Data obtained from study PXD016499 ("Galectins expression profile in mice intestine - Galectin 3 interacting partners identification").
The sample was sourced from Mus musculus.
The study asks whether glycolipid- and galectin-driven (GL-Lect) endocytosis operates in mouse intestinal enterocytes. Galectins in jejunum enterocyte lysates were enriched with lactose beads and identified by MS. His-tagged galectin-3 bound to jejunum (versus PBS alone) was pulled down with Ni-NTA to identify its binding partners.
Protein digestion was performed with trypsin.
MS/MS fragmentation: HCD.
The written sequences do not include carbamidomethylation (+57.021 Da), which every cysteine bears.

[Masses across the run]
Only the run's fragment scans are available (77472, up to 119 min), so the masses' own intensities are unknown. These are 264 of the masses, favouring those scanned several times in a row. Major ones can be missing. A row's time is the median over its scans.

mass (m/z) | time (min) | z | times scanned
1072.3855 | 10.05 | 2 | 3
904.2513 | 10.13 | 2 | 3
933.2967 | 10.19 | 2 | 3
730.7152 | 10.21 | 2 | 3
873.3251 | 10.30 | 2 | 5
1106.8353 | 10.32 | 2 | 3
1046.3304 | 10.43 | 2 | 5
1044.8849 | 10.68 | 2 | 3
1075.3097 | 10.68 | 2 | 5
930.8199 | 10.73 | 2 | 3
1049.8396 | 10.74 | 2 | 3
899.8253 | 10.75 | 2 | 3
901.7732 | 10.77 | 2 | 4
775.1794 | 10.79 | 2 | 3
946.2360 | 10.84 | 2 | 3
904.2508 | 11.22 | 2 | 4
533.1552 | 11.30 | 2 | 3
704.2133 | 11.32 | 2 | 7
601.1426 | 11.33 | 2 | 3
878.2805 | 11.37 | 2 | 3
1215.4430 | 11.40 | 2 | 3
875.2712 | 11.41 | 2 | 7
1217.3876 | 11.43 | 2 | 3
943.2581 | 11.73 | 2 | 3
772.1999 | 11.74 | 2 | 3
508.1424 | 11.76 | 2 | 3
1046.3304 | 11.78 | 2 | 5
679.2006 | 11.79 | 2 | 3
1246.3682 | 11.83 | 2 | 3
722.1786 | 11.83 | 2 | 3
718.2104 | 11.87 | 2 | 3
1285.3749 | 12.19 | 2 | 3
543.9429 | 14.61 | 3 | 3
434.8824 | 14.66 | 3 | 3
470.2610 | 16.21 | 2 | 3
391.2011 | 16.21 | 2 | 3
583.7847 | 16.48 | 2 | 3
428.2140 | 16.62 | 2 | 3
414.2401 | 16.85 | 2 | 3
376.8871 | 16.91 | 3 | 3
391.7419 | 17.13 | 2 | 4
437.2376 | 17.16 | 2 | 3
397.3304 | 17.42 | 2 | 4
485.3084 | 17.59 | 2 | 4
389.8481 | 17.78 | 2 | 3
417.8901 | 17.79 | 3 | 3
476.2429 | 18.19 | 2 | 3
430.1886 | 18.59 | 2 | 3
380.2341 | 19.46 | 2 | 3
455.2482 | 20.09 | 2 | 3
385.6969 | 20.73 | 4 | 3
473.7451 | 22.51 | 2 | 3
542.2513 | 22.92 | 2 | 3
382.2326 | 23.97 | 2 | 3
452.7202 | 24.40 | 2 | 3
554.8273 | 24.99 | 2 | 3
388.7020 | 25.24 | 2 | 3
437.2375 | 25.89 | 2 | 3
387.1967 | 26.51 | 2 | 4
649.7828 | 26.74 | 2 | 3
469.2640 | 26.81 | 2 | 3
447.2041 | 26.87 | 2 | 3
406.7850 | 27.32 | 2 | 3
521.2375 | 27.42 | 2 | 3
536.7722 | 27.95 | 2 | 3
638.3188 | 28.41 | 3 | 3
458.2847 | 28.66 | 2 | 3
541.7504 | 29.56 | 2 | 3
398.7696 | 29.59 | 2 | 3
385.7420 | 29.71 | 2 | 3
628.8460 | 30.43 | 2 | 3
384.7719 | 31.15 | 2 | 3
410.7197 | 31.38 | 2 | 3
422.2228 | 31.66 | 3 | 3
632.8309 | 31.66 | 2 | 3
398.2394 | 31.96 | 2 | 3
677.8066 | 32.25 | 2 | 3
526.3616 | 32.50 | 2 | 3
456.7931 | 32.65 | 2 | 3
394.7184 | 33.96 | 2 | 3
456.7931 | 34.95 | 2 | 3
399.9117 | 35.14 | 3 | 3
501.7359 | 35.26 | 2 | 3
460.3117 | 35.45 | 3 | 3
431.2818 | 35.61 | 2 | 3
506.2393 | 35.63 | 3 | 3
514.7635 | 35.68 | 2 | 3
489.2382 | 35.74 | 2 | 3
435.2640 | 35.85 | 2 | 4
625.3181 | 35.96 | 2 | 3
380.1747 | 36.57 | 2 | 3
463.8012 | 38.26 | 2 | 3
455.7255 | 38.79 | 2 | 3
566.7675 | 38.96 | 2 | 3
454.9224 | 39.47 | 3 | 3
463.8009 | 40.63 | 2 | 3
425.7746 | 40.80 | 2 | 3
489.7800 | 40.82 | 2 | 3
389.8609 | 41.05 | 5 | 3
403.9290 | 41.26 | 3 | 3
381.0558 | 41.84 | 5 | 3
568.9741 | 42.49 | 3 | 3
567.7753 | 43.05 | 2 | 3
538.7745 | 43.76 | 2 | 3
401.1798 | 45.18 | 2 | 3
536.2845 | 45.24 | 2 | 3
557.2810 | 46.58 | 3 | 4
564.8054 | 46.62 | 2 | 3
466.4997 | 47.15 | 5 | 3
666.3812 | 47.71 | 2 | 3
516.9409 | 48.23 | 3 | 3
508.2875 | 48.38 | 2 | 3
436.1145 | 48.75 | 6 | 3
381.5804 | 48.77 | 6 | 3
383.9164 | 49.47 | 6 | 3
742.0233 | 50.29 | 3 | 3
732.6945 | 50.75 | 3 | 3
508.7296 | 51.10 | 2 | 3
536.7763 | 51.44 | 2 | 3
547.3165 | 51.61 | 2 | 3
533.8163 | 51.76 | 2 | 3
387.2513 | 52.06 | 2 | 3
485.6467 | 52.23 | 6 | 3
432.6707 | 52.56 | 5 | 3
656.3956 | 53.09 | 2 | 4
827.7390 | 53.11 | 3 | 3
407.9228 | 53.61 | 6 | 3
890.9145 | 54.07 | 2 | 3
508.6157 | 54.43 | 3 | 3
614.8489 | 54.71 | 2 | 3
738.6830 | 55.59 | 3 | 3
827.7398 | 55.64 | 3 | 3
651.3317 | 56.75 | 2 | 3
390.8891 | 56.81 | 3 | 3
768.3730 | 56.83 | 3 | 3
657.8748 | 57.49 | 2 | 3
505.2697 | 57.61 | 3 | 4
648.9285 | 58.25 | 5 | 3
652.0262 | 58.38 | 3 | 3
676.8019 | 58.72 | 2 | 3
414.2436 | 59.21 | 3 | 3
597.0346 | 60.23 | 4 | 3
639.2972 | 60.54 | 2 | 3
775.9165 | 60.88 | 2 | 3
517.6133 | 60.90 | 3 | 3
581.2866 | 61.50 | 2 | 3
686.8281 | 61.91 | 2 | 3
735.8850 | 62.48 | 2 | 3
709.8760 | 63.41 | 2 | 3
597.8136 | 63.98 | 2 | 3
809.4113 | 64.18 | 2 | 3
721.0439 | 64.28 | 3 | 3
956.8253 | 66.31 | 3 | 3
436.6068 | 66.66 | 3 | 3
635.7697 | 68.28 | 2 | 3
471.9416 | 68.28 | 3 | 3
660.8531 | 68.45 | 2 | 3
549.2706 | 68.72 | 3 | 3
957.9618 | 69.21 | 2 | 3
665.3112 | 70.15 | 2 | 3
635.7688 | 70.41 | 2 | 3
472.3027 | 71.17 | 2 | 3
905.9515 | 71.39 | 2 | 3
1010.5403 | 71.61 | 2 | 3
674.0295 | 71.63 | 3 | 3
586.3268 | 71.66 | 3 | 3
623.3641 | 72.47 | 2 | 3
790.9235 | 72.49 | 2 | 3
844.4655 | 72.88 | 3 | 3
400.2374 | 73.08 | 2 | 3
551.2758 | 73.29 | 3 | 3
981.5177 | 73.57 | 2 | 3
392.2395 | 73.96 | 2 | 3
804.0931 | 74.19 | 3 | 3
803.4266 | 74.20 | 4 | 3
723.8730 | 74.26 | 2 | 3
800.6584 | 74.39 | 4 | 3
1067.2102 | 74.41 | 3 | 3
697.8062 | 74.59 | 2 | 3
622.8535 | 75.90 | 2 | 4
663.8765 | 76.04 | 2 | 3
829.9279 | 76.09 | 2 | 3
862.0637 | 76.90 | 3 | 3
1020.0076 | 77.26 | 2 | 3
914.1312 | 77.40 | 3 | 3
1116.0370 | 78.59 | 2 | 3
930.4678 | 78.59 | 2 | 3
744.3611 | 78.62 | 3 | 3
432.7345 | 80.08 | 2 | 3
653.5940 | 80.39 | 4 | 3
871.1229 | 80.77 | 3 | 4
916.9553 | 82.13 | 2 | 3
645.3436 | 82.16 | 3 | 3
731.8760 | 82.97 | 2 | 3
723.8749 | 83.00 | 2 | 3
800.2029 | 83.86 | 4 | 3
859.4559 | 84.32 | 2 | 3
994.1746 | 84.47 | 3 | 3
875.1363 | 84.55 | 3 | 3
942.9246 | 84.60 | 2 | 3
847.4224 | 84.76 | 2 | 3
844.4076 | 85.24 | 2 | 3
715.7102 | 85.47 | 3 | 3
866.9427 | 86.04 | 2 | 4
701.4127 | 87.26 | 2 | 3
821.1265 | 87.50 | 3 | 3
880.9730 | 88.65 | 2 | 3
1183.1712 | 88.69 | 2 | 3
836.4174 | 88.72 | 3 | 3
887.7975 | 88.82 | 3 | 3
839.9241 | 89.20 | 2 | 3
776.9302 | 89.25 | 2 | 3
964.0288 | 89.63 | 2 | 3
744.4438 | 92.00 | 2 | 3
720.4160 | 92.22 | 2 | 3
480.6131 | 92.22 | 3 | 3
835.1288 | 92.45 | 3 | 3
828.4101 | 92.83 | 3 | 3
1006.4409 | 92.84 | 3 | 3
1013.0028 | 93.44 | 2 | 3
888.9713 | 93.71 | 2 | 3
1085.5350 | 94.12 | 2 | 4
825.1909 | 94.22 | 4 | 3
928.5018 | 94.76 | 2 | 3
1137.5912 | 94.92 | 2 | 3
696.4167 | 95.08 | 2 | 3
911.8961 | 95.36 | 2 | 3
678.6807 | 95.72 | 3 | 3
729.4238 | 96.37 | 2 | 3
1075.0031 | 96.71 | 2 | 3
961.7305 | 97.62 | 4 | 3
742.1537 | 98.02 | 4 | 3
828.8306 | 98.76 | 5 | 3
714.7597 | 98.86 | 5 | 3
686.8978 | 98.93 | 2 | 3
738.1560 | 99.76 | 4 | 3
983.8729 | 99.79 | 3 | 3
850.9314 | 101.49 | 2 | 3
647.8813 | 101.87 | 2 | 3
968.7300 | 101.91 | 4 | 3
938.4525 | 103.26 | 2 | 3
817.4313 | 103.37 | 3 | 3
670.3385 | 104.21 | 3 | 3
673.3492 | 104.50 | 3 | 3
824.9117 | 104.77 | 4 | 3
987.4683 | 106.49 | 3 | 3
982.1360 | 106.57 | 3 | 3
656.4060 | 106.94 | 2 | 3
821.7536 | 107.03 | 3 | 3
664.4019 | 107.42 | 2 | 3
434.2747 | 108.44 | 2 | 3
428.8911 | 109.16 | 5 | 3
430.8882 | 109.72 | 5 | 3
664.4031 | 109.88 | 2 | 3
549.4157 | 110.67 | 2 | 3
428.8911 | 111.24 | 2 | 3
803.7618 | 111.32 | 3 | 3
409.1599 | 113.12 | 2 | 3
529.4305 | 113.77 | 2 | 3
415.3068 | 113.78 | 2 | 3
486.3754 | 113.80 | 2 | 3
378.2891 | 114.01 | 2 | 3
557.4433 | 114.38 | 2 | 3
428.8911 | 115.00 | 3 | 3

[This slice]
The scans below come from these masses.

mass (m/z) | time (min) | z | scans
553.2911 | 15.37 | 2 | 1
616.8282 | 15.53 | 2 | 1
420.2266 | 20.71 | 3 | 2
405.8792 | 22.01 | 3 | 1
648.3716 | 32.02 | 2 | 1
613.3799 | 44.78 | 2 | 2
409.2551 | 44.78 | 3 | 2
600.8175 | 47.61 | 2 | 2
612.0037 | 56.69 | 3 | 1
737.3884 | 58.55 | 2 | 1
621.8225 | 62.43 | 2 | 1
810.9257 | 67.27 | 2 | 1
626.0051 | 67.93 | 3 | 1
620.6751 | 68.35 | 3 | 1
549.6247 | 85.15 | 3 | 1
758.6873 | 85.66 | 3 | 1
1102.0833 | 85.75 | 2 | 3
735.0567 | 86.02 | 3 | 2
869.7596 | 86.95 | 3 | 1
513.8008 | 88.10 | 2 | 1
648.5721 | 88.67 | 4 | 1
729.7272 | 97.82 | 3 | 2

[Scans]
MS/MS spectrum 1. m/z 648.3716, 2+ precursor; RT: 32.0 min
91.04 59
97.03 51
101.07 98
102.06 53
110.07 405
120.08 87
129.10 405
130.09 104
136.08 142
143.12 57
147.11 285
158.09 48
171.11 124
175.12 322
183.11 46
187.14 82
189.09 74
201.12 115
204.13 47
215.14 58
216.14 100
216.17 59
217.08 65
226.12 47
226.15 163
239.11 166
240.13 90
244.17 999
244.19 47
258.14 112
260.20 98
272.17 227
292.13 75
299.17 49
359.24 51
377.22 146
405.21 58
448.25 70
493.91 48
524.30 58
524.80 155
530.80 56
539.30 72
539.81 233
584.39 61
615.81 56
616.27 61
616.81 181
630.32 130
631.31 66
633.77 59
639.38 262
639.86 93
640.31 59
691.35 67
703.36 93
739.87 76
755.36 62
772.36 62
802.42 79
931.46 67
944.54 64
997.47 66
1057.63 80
First choice: HTLTQIKDAIR
How sure: probable, 90%
Runners-up: none in contention
Fragment assignments:
mz,ion
110.07,H immonium
175.12,y1
639.38,parent-H2O++
239.11,b2
101.07,Q immonium
639.86,parent-NH3++
1057.63,y9
944.54,y8
359.24,y3
158.09,y1-NH3

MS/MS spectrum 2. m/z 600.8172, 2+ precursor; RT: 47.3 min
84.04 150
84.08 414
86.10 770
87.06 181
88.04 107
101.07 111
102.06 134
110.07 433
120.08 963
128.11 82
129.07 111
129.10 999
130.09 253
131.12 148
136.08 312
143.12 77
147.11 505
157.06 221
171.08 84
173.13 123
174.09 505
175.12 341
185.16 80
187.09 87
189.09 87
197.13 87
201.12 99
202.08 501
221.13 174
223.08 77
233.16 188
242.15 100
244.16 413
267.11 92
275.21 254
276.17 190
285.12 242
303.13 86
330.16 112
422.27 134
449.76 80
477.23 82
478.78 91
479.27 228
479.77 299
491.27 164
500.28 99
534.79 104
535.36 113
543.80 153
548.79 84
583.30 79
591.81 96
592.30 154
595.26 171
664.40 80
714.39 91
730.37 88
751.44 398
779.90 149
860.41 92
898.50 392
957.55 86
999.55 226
First choice: NSTFSELFKK
How sure: confident, 99%
Runners-up: none in contention
Fragment assignments:
mz,ion
129.10,y1-H2O
120.08,F immonium
86.10,L/I immonium
147.11,y1
174.09,a2
202.08,b2
84.08,K-NH3 immonium
751.44,y6
898.50,y7
275.21,y2
130.09,y1-NH3
285.12,b3-H2O
999.55,y8
276.17,int FK
87.06,a1
491.27,y8-H2O++
592.30,parent-NH3++
543.80,y9++
84.04,E-H2O immonium
102.06,E immonium
422.27,y3
535.36,y4
330.16,int SEL
534.79,y9-H2O++
500.28,y8++
591.81,parent-H2O++
189.09,int ST
303.13,b3
171.08,int ST-H2O
477.23,int FSEL
664.40,y5
449.76,y7++

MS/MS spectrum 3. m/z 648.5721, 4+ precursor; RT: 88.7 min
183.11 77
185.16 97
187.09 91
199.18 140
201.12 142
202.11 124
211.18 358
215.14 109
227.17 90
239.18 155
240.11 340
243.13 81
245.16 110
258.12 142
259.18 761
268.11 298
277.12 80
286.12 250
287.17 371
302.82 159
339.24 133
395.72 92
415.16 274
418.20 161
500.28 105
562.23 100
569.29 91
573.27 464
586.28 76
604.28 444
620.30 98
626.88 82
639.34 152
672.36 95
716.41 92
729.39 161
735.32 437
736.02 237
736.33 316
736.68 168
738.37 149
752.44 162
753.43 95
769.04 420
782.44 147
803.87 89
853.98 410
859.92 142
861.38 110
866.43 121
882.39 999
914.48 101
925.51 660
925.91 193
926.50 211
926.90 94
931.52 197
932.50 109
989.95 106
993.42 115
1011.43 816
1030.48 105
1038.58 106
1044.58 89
First choice: [Delta:H(2)C(2)]-IFVGGIKEDTEEYNLRDYFEK
How sure: unlikely, 35%
Runners-up: none in contention
Fragment assignments:
mz,ion
259.18,a2
769.04,y19+++
287.17,b2
736.02,y18+++
925.91,y14++
861.38,y13++
989.95,y15++
500.28,b5
803.87,y12++
586.28,y4

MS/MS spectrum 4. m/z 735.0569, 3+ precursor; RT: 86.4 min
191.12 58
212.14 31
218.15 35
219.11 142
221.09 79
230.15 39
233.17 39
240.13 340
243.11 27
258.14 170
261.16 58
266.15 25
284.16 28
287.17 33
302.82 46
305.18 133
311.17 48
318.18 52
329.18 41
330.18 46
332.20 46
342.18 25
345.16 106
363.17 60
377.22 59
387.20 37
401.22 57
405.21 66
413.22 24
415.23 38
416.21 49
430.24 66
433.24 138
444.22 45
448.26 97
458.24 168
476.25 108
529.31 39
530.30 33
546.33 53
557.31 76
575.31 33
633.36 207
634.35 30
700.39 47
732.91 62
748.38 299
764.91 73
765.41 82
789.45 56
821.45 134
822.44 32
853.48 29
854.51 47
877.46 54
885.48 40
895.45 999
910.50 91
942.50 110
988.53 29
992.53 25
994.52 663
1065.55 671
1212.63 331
First choice: YGVNQLEEM[Oxidation]LRPLVEAGLR
How sure: probable, 90%
Runners-up: none in contention
Fragment assignments:
mz,ion
821.45,y14++
942.50,y16++
910.50,y16-CH4SO++
765.41,y13++ isotope
221.09,b2
764.91,y13++
732.91,y13-CH4SO++
789.45,y14-CH4SO++
700.39,y12++
854.51,y8
885.48,y15++
853.48,y15-CH4SO++
Likely co-fragmented peptide: GSIFAVFDSIQSAK (2+), giving y2 218.15, b3 258.14, y3 305.18, b4 405.21, y4 433.24, b5 476.25, y5 546.33, b6 575.31, y6 633.36, y7 748.38, y8 895.45, y9 994.52, y10 1065.55, y11 1212.63

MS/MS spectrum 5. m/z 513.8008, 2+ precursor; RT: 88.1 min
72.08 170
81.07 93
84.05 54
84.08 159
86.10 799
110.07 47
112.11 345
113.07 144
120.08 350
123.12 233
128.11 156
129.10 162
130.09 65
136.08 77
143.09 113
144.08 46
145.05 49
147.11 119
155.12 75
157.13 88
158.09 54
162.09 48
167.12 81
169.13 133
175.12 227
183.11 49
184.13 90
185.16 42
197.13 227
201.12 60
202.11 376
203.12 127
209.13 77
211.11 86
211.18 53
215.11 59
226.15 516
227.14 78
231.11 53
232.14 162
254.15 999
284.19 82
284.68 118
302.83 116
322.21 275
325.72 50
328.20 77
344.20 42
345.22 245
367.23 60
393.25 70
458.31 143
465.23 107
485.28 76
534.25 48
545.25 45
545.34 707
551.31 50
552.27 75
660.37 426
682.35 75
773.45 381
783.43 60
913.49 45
First choice: [Delta:H(2)C(2)]-LNLDSIIGR
How sure: probable, 85%
Runners-up: none in contention
Fragment assignments:
mz,ion
254.15,b2
86.10,L/I immonium
545.34,y5
226.15,a2
660.37,y6
773.45,y7
112.11,a1
345.22,y3
175.12,y1
232.14,y2
458.31,y4
465.23,b4-NH3
328.20,y3-NH3
552.27,b5-NH3
201.12,int SI
367.23,b3
215.11,y2-NH3
158.09,y1-NH3
183.11,int SI-H2O

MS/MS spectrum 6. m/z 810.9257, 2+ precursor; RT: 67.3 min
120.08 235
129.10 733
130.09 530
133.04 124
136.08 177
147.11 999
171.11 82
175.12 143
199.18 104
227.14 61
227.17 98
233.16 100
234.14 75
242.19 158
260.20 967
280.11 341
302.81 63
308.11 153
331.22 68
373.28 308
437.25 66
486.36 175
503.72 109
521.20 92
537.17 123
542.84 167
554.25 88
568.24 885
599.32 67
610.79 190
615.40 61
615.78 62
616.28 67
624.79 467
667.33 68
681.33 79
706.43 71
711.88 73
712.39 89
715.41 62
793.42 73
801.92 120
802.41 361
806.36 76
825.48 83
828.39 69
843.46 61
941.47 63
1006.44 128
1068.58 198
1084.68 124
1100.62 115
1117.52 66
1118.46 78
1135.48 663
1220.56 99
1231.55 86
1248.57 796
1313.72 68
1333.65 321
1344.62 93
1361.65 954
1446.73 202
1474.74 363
First choice: CFNDLRAEELLLK
How sure: confident, 99%
Runners-up: none in contention
Fragment assignments:
mz,ion
147.11,y1
260.20,y2
1361.65,b11
568.24,b9++
1248.57,b10
129.10,y1-H2O
1135.48,b9
130.09,y1-NH3
624.79,b10++
1474.74,b12
802.41,parent-NH3++
280.11,a2
1333.65,a11
373.28,y3
120.08,F immonium
1446.73,a12
486.36,y4
542.84,y9++
242.19,y2-H2O
308.11,b2
1006.44,b8
1084.68,y9
133.04,a1
537.17,b4
801.92,parent-H2O++
503.72,b8++
199.18,int LL-CO
227.17,int LL
1344.62,b11-NH3
1231.55,b10-NH3
681.33,b11++
1118.46,b9-NH3
806.36,b6
616.28,b10-NH3++
615.78,b10-H2O++
615.40,y5

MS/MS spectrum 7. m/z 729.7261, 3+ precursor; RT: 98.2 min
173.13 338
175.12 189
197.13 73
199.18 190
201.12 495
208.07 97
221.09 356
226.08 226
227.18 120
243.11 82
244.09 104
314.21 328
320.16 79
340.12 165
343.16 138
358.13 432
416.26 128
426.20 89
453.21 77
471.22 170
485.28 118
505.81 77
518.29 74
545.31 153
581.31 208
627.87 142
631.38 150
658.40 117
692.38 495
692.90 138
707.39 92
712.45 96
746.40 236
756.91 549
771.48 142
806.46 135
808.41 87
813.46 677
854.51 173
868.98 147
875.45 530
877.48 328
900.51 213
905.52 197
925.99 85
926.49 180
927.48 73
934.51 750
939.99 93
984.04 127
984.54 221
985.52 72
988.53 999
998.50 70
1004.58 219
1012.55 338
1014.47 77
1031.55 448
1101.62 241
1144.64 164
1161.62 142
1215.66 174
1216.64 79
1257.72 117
Relative to scan 4, the neutral mass is about 15.99 Da lighter. Recurring here: that scan's b2 and y8. Shifted by that mass, divided by the ion's charge: scan 4's y12++ to 692.38, y13++ to 756.91, y14++ to 813.46, y15++ to 877.48, y16++ to 934.51.
First choice: YGVNQLEEMLRPLVEAGLR
How sure: confident, 99%
Runners-up: none in contention
Fragment assignments:
mz,ion
934.51,y16++
813.46,y14++
756.91,y13++
692.38,y12++
221.09,b2
1012.55,y18++
877.48,y15++
984.54,y17++ isotope
175.12,y1
926.49,y16-NH3++ isotope
854.51,y8
868.98,y15-NH3++
627.87,y11++
416.26,y4
984.04,y17++
925.99,y16-NH3++
320.16,b3
505.81,y9++

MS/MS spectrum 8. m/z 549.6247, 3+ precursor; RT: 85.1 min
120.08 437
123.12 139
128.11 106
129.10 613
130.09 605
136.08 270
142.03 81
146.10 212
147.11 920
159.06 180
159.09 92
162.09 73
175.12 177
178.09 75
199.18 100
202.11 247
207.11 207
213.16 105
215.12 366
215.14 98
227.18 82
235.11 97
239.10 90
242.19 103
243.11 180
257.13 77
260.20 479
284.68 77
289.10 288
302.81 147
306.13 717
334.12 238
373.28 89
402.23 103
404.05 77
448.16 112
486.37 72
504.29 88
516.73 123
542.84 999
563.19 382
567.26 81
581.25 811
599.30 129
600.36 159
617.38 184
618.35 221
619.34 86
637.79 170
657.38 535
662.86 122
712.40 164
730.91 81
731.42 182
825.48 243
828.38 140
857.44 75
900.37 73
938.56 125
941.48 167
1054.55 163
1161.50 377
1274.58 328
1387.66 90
Relative to scan 6, this peptide measures about 26.02 Da heavier. Recurring here: that scan's y1, y2, y3, y4 and y9++. Moved by the same mass, divided by the ion's charge: that scan's b2 to 334.12, b4 to 563.19, b8++ to 516.73, b9 to 1161.50, b9++ to 581.25.
First choice: [Delta:H(2)C(2)]-CFNDLRAEELLLK
How sure: probable, 90%
Runners-up: none in contention
Fragment assignments:
mz,ion
542.84,y9++
147.11,y1
581.25,b9++
306.13,a2
129.10,y1-H2O
130.09,y1-NH3
657.38,y11++
260.20,y2
120.08,F immonium
563.19,b4
1161.50,b9
1274.58,b10
334.12,b2
159.06,a1
637.79,b10++
600.36,y10++
516.73,b8++
448.16,b3
242.19,y2-H2O
199.18,int LL-CO
1387.66,b11
373.28,y3
227.18,int LL
730.91,y12++
486.37,y4

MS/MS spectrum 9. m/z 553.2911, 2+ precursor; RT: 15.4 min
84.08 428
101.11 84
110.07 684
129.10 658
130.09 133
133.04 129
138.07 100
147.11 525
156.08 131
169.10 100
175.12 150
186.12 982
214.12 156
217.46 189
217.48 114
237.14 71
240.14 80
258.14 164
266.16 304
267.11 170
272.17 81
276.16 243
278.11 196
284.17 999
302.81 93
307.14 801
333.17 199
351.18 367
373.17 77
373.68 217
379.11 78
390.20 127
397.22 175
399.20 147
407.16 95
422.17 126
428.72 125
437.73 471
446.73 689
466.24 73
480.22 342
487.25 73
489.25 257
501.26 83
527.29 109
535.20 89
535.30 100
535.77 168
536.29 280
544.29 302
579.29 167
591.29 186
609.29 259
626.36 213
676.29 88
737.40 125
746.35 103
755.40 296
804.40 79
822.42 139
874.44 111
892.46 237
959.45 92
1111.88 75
First choice: NVHEVKDHK
How sure: confident, 99%
Runners-up: none in contention
Fragment assignments:
mz,ion
284.17,y2
186.12,a2
446.73,y7++
110.07,H immonium
129.10,y1-H2O
147.11,y1
437.73,y7-H2O++
84.08,K-NH3 immonium
351.18,b3
480.22,b4
266.16,y2-H2O
544.29,parent-H2O++
755.40,y6
892.46,y7
626.36,y5
333.17,b3-H2O
267.11,int HE
579.29,b5
214.12,b2
399.20,y3
822.42,b7
130.09,y1-NH3
737.40,y6-H2O
874.44,y7-H2O
527.29,y4
101.11,K immonium
804.40,b7-H2O

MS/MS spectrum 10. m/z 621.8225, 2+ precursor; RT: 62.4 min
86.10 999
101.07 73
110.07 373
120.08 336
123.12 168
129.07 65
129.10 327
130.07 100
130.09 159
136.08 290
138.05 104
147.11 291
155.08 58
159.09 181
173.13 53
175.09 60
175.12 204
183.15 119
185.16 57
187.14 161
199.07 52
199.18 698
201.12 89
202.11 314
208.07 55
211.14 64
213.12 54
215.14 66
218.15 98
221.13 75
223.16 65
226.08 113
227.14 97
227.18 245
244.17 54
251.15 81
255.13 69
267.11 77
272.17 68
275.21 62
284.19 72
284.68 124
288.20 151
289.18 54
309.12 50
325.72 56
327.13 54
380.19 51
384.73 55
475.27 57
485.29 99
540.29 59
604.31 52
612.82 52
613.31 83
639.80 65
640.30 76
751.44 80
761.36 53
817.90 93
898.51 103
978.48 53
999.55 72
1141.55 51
Against scan 2, this peptide measures about 42.01 Da heavier. Recurring here: that scan's y1, y2, y6, y7 and y8.
First choice: [Acetyl]-NSTFSELFKK
How sure: confident, 99%
Runners-up: none in contention
Fragment assignments:
mz,ion
86.10,L/I immonium
120.08,F immonium
129.10,y1-H2O
147.11,y1
130.09,y1-NH3
226.08,b2-H2O
898.51,y7
613.31,parent-NH3++
751.44,y6
999.55,y8
129.07,a1
275.21,y2
327.13,b3-H2O
612.82,parent-H2O++

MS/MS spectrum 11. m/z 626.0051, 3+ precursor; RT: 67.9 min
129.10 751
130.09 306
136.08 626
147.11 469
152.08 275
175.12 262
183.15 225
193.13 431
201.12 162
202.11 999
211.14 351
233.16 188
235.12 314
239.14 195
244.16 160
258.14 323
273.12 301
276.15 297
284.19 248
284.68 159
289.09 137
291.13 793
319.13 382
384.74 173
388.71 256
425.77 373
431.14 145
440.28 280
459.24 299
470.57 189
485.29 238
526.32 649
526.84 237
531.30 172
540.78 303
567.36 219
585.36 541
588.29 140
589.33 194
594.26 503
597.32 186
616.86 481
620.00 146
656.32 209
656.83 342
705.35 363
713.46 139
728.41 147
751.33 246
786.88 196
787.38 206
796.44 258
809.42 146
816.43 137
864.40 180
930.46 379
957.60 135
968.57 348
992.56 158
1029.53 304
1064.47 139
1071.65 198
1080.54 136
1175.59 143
First choice: [Acetyl]-ELHDVDLAEVKPLVEK
How sure: likely, 75%
Runners-up: none in contention
Fragment assignments:
mz,ion
129.10,y1-H2O
585.36,y5
147.11,y1
258.14,y2-H2O
130.09,y1-NH3
276.15,y2
796.44,y14++
751.33,b6
864.40,b7
620.00,parent-H2O+++

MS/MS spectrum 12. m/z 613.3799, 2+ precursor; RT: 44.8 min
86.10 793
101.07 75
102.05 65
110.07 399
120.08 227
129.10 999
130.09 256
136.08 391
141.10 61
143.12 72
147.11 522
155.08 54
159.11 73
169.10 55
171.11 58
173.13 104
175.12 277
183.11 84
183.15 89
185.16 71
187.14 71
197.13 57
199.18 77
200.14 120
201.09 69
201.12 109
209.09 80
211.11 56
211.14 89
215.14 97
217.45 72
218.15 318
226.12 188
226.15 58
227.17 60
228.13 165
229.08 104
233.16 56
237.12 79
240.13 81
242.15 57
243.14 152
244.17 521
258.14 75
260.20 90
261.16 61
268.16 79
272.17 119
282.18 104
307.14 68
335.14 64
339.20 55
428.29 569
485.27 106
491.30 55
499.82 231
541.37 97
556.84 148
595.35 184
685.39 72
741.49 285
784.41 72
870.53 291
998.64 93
First choice: INKESLLPIAK
How sure: confident, 99%
Runners-up: none in contention
Fragment assignments:
mz,ion
129.10,y1-H2O
86.10,L/I immonium
428.29,y4
147.11,y1
218.15,y2
870.53,y8
741.49,y7
130.09,y1-NH3
499.82,y9++
228.13,b2
243.14,int NK
556.84,y10++
200.14,a2
201.12,y2-NH3
485.27,b4
282.18,int PIA
541.37,y5
211.14,int LP
183.15,int LP-CO
240.13,int KE-H2O
199.18,int LL-CO
258.14,int KE
685.39,b6
102.05,E immonium
227.17,int LL
211.11,b2-NH3
339.20,b3-NH3
491.30,y9-NH3++

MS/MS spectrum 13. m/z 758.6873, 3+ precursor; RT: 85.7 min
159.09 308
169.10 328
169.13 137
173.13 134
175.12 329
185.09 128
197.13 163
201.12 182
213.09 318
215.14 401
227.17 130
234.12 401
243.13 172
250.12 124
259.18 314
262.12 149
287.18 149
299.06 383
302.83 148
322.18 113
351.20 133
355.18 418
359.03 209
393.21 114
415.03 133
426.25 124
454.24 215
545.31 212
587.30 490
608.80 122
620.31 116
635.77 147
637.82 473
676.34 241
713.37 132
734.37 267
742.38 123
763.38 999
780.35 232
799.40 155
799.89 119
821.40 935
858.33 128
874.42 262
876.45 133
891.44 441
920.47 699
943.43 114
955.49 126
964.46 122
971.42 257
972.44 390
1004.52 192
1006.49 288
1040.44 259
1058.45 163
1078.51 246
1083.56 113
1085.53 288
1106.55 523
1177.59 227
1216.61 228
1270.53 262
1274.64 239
First choice: not identified
Some peaks fit a peptide that may have been co-isolated: ELPAWVSFPDVEK (2+), giving b2 243.13, y5 587.30, y6 734.37, y7 821.40, y8 920.47, y9 1106.55, y10 1177.59, y11 1274.64

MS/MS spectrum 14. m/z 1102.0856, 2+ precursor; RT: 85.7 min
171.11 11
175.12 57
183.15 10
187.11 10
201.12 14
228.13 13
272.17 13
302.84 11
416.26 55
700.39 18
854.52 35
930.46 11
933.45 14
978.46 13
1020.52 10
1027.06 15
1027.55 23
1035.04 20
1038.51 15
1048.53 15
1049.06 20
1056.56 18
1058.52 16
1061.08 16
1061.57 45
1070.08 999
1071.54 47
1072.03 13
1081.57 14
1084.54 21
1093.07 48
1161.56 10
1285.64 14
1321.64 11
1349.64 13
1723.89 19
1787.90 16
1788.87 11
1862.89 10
Compared with scan 7, the neutral mass is about 16.00 Da heavier. Recurring here: that scan's y1, y4 and y8. Moved by the same mass, divided by the ion's charge: scan 7's y12++ to 700.39.
First choice: YGVNQLEEM[Oxidation]LRPLVEAGLR
How sure: probable, 90%
Runners-up: none in contention
Fragment assignments:
mz,ion
1070.08,parent-CH4SO++
175.12,y1
416.26,y4
1093.07,parent-H2O++
854.52,y8
700.39,y12++
1787.90,b15
933.45,b8
1349.64,b11

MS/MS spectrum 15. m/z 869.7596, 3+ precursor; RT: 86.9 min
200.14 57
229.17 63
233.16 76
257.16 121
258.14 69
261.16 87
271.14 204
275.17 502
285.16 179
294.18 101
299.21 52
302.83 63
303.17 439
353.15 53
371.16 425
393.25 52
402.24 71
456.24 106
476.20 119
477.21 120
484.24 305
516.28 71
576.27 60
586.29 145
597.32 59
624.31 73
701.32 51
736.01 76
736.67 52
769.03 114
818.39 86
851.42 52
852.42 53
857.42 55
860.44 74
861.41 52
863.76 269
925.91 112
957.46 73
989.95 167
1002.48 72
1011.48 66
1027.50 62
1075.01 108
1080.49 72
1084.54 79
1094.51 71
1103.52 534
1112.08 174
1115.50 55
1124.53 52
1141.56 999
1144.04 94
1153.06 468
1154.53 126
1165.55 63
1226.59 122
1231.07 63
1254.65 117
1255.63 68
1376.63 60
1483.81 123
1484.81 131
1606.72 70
First choice: [Acetyl]-IFVGGIKEDTEEYNLRDYFEK
How sure: probable, 85%
Runners-up: none in contention
Fragment assignments:
mz,ion
1103.52,y18++
275.17,a2
1153.06,y19++
303.17,b2
863.76,parent-H2O+++
285.16,b2-H2O
989.95,y15++
586.29,y4
1226.59,y20++
769.03,y19+++
925.91,y14++
1075.01,y17++
1144.04,y19-H2O++
1084.54,y8
736.01,y18+++
624.31,y9++
1002.48,b17-H2O++
516.28,b5
402.24,b3
1094.51,y18-H2O++
1606.72,y12
258.14,y2-H2O
1011.48,b17++
1231.07,b20++
1376.63,y10
857.42,y6
299.21,int GIK
701.32,y5

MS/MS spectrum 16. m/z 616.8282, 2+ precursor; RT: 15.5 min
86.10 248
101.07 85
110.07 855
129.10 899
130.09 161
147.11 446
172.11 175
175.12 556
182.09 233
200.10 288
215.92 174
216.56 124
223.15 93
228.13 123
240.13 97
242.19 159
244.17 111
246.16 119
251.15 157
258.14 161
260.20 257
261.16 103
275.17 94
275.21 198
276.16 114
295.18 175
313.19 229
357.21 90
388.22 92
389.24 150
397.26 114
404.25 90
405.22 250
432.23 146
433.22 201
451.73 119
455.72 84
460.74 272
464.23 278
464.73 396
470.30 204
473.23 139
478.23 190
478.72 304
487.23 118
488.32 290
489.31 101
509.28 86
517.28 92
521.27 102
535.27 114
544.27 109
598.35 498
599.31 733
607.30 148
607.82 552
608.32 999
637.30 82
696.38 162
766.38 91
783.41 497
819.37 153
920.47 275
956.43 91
First choice: QALHSGQNHLK
How sure: confident, 99%
Runners-up: none in contention
Fragment assignments:
mz,ion
608.32,parent-NH3++
129.10,y1-H2O
110.07,H immonium
607.82,parent-H2O++
783.41,y7
147.11,y1
478.72,b9-NH3++
200.10,b2
920.47,y8
460.74,y8++
260.20,y2
86.10,L/I immonium
182.09,b2-H2O
313.19,b3
433.22,b4-NH3
478.23,b9-H2O++
295.18,b3-H2O
172.11,a2
696.38,y6
130.09,y1-NH3
242.19,y2-H2O
251.15,int LH
819.37,b8-NH3
432.23,b4-H2O
451.73,y8-H2O++
487.23,b9++
397.26,y3
535.27,b10-NH3++
223.15,int LH-CO
517.28,y9++
766.38,y7-NH3
956.43,b9-NH3
101.07,a1

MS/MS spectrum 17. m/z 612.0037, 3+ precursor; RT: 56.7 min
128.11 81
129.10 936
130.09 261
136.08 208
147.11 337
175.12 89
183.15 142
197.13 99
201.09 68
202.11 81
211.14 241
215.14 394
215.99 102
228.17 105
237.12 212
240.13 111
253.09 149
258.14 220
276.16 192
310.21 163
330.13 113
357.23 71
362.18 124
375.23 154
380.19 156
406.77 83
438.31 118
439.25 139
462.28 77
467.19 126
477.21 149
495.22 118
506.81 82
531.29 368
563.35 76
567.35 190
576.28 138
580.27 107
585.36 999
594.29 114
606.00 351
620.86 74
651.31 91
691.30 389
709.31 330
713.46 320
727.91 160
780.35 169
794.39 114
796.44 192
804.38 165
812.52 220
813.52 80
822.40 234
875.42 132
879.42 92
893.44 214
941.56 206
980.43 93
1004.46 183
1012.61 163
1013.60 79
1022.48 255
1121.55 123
First choice: ELHDVDLAEVKPLVEK
How sure: confident, 99%
Runners-up: none in contention
Fragment assignments:
mz,ion
585.36,y5
129.10,y1-H2O
215.14,a2
691.30,b6-H2O
531.29,y14+++
606.00,parent-H2O+++
147.11,y1
709.31,b6
713.46,y6
130.09,y1-NH3
1022.48,b9
211.14,int PL
822.40,b7
812.52,y7
258.14,y2-H2O
893.44,b8
941.56,y8
276.16,y2
796.44,y14++
567.35,y5-H2O
1004.46,b9-H2O
804.38,b7-H2O
310.21,int PLV
1012.61,y9
727.91,y13++
380.19,b3
375.23,y3
477.21,b4-H2O
253.09,int HD
183.15,int PL-CO
439.25,int PLVE
576.28,b5-H2O
875.42,b8-H2O
467.19,int HDVD
362.18,b3-H2O
1121.55,b10
438.31,int VKPL
495.22,b4
594.29,b5
330.13,int DVD
228.17,int VK
406.77,y7++
506.81,y9++
462.28,y8-H2O++
563.35,y10++
620.86,y11++
357.23,y6++
201.09,int AE

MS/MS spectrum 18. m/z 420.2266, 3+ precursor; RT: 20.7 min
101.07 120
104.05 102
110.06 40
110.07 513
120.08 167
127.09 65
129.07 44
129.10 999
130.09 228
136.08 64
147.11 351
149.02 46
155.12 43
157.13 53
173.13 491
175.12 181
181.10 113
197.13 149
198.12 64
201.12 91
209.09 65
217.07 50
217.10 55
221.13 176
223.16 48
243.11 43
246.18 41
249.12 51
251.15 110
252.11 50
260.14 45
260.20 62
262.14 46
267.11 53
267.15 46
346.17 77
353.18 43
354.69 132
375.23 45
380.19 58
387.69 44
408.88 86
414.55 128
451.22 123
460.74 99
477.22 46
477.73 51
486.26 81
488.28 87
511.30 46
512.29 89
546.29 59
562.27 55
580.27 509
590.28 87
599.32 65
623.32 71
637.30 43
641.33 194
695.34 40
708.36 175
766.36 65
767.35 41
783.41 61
Relative to scan 16, this peptide measures about 26.02 Da heavier. The peaks in common include that scan's y1, y2, y7 and y8++.
First choice: [Delta:H(2)C(2)]-QALHSGQNHLK
How sure: possible, 50%
Runners-up: none in contention
Fragment assignments:
mz,ion
129.10,y1-H2O
110.07,H immonium
147.11,y1
130.09,y1-NH3
414.55,parent-NH3+++
101.07,Q immonium
460.74,y8++
127.09,a1
209.09,b2-NH3
198.12,a2
260.20,y2
783.41,y7
511.30,y4

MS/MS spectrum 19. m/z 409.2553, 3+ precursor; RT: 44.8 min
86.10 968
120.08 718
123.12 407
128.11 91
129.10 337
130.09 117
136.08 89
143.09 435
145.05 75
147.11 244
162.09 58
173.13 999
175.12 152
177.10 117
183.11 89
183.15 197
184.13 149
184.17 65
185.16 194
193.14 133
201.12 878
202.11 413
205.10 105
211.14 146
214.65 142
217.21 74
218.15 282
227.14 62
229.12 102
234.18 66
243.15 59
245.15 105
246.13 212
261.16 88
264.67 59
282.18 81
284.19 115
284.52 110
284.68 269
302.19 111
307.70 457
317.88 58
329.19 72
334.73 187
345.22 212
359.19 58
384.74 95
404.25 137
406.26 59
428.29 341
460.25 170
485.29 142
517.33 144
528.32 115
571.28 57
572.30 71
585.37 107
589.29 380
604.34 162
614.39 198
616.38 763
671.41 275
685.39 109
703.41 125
The same neutral mass as scan 12, at another charge and at about the same time. Shared peaks include that scan's b6, y1, y2 and y4.
First choice: INKESLLPIAK
How sure: confident, 98%
Runners-up: none in contention
Fragment assignments:
mz,ion
86.10,L/I immonium
201.12,y2-NH3
428.29,y4
129.10,y1-H2O
218.15,y2
147.11,y1
214.65,y4++
130.09,y1-NH3
685.39,b6
282.18,int PIA

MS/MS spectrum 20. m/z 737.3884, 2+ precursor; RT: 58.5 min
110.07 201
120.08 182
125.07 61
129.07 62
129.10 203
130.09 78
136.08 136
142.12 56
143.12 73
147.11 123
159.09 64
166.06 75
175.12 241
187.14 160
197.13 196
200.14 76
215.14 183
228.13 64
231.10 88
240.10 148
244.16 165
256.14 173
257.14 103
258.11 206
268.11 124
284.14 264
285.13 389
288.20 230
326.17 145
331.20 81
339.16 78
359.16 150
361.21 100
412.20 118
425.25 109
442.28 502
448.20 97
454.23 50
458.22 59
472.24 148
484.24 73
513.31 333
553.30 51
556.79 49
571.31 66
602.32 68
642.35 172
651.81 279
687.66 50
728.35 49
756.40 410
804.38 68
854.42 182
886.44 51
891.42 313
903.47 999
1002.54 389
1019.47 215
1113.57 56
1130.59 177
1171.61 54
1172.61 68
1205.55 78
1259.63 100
First choice: LTEQVFNEAPGIR
How sure: confident, 99%
Runners-up: none in contention
Fragment assignments:
mz,ion
903.47,y8
442.28,y4
756.40,y7
1002.54,y9
513.31,y5
175.12,y1
288.20,y2
258.11,int EQ
197.13,b2-H2O
215.14,b2
120.08,F immonium
1130.59,y10
642.35,y6
187.14,a2
359.16,int TEQ
472.24,b4
240.10,int EQ-H2O
326.17,b3-H2O
425.25,y4-NH3
1259.63,y11
231.10,int TE
200.14,int QV-CO
571.31,b5
228.13,int QV
1113.57,y10-NH3
553.30,b5-H2O
886.44,y8-NH3
454.23,b4-H2O
556.79,y10-H2O++

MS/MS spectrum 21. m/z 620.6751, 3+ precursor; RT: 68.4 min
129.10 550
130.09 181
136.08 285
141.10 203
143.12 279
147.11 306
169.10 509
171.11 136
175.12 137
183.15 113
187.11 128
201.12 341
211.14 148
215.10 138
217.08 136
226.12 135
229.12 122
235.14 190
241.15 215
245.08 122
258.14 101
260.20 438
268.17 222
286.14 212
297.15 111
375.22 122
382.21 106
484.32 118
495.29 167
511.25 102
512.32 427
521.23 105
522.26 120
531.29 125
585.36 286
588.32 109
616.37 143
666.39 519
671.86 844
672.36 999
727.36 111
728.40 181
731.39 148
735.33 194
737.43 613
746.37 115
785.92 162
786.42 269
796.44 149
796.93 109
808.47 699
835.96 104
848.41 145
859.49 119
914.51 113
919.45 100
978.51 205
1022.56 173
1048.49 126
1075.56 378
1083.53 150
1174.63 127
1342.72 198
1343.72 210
First choice: [Delta:H(2)C(2)]-ELHDVDLAEVKPLVEK
How sure: unlikely, 25%
Runners-up: none in contention
Fragment assignments:
mz,ion
129.10,y1-H2O
147.11,y1
585.36,y5
241.15,a2
735.33,b6
130.09,y1-NH3
796.44,y14++
848.41,b7
1048.49,b9
531.29,y14+++
375.22,y3
521.23,b4
258.14,y2-H2O
919.45,b8

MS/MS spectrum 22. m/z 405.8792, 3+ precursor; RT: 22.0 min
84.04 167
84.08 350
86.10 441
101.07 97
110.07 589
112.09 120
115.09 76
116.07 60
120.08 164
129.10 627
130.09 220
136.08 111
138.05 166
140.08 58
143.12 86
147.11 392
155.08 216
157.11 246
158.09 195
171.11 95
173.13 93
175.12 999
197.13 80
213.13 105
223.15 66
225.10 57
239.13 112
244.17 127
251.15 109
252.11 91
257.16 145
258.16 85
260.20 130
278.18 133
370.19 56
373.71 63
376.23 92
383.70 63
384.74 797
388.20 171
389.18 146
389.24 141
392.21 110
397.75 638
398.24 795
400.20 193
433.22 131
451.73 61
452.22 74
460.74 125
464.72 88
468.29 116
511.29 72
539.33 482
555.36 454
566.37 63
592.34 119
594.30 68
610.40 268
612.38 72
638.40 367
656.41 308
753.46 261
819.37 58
Against scan 16, the neutral mass is about 17.03 Da lighter. The peaks in common include scan 16's y1, y2 and y8++.
First choice: [Gln->pyro-Glu]-QALHSGQNHLK
How sure: confident, 99%
Runners-up: none in contention
Fragment assignments:
mz,ion
129.10,y1-H2O
110.07,H immonium
86.10,L/I immonium
147.11,y1
84.08,K-NH3 immonium
130.09,y1-NH3
155.08,a2
400.20,parent-NH3+++
84.04,a1
433.22,b4
260.20,y2
460.74,y8++
392.21,y7++
101.07,Q immonium
452.22,y8-NH3++
511.29,y4
383.70,y7-NH3++
451.73,y8-H2O++
819.37,b8

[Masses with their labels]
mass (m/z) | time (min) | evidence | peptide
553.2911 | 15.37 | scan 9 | NVHEVKDHK
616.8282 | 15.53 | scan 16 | QALHSGQNHLK
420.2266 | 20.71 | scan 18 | [Delta:H(2)C(2)]-QALHSGQNHLK (uncertain)
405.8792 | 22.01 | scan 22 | [Gln->pyro-Glu]-QALHSGQNHLK
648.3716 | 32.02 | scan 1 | HTLTQIKDAIR
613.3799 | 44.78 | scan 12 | INKESLLPIAK
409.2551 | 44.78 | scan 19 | INKESLLPIAK
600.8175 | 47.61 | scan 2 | NSTFSELFKK
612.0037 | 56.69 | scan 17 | ELHDVDLAEVKPLVEK
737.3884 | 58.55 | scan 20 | LTEQVFNEAPGIR
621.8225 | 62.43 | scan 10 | [Acetyl]-NSTFSELFKK
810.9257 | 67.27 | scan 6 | CFNDLRAEELLLK
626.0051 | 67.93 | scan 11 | [Acetyl]-ELHDVDLAEVKPLVEK (uncertain)
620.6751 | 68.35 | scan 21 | [Delta:H(2)C(2)]-ELHDVDLAEVKPLVEK (only a guess)
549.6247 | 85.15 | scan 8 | [Delta:H(2)C(2)]-CFNDLRAEELLLK
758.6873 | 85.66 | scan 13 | no label
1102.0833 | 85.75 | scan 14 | YGVNQLEEM[Oxidation]LRPLVEAGLR
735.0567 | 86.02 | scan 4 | YGVNQLEEM[Oxidation]LRPLVEAGLR
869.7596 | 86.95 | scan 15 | [Acetyl]-IFVGGIKEDTEEYNLRDYFEK
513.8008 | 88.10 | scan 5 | [Delta:H(2)C(2)]-LNLDSIIGR
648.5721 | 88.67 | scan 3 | [Delta:H(2)C(2)]-IFVGGIKEDTEEYNLRDYFEK (only a guess)
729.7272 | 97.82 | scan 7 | YGVNQLEEMLRPLVEAGLR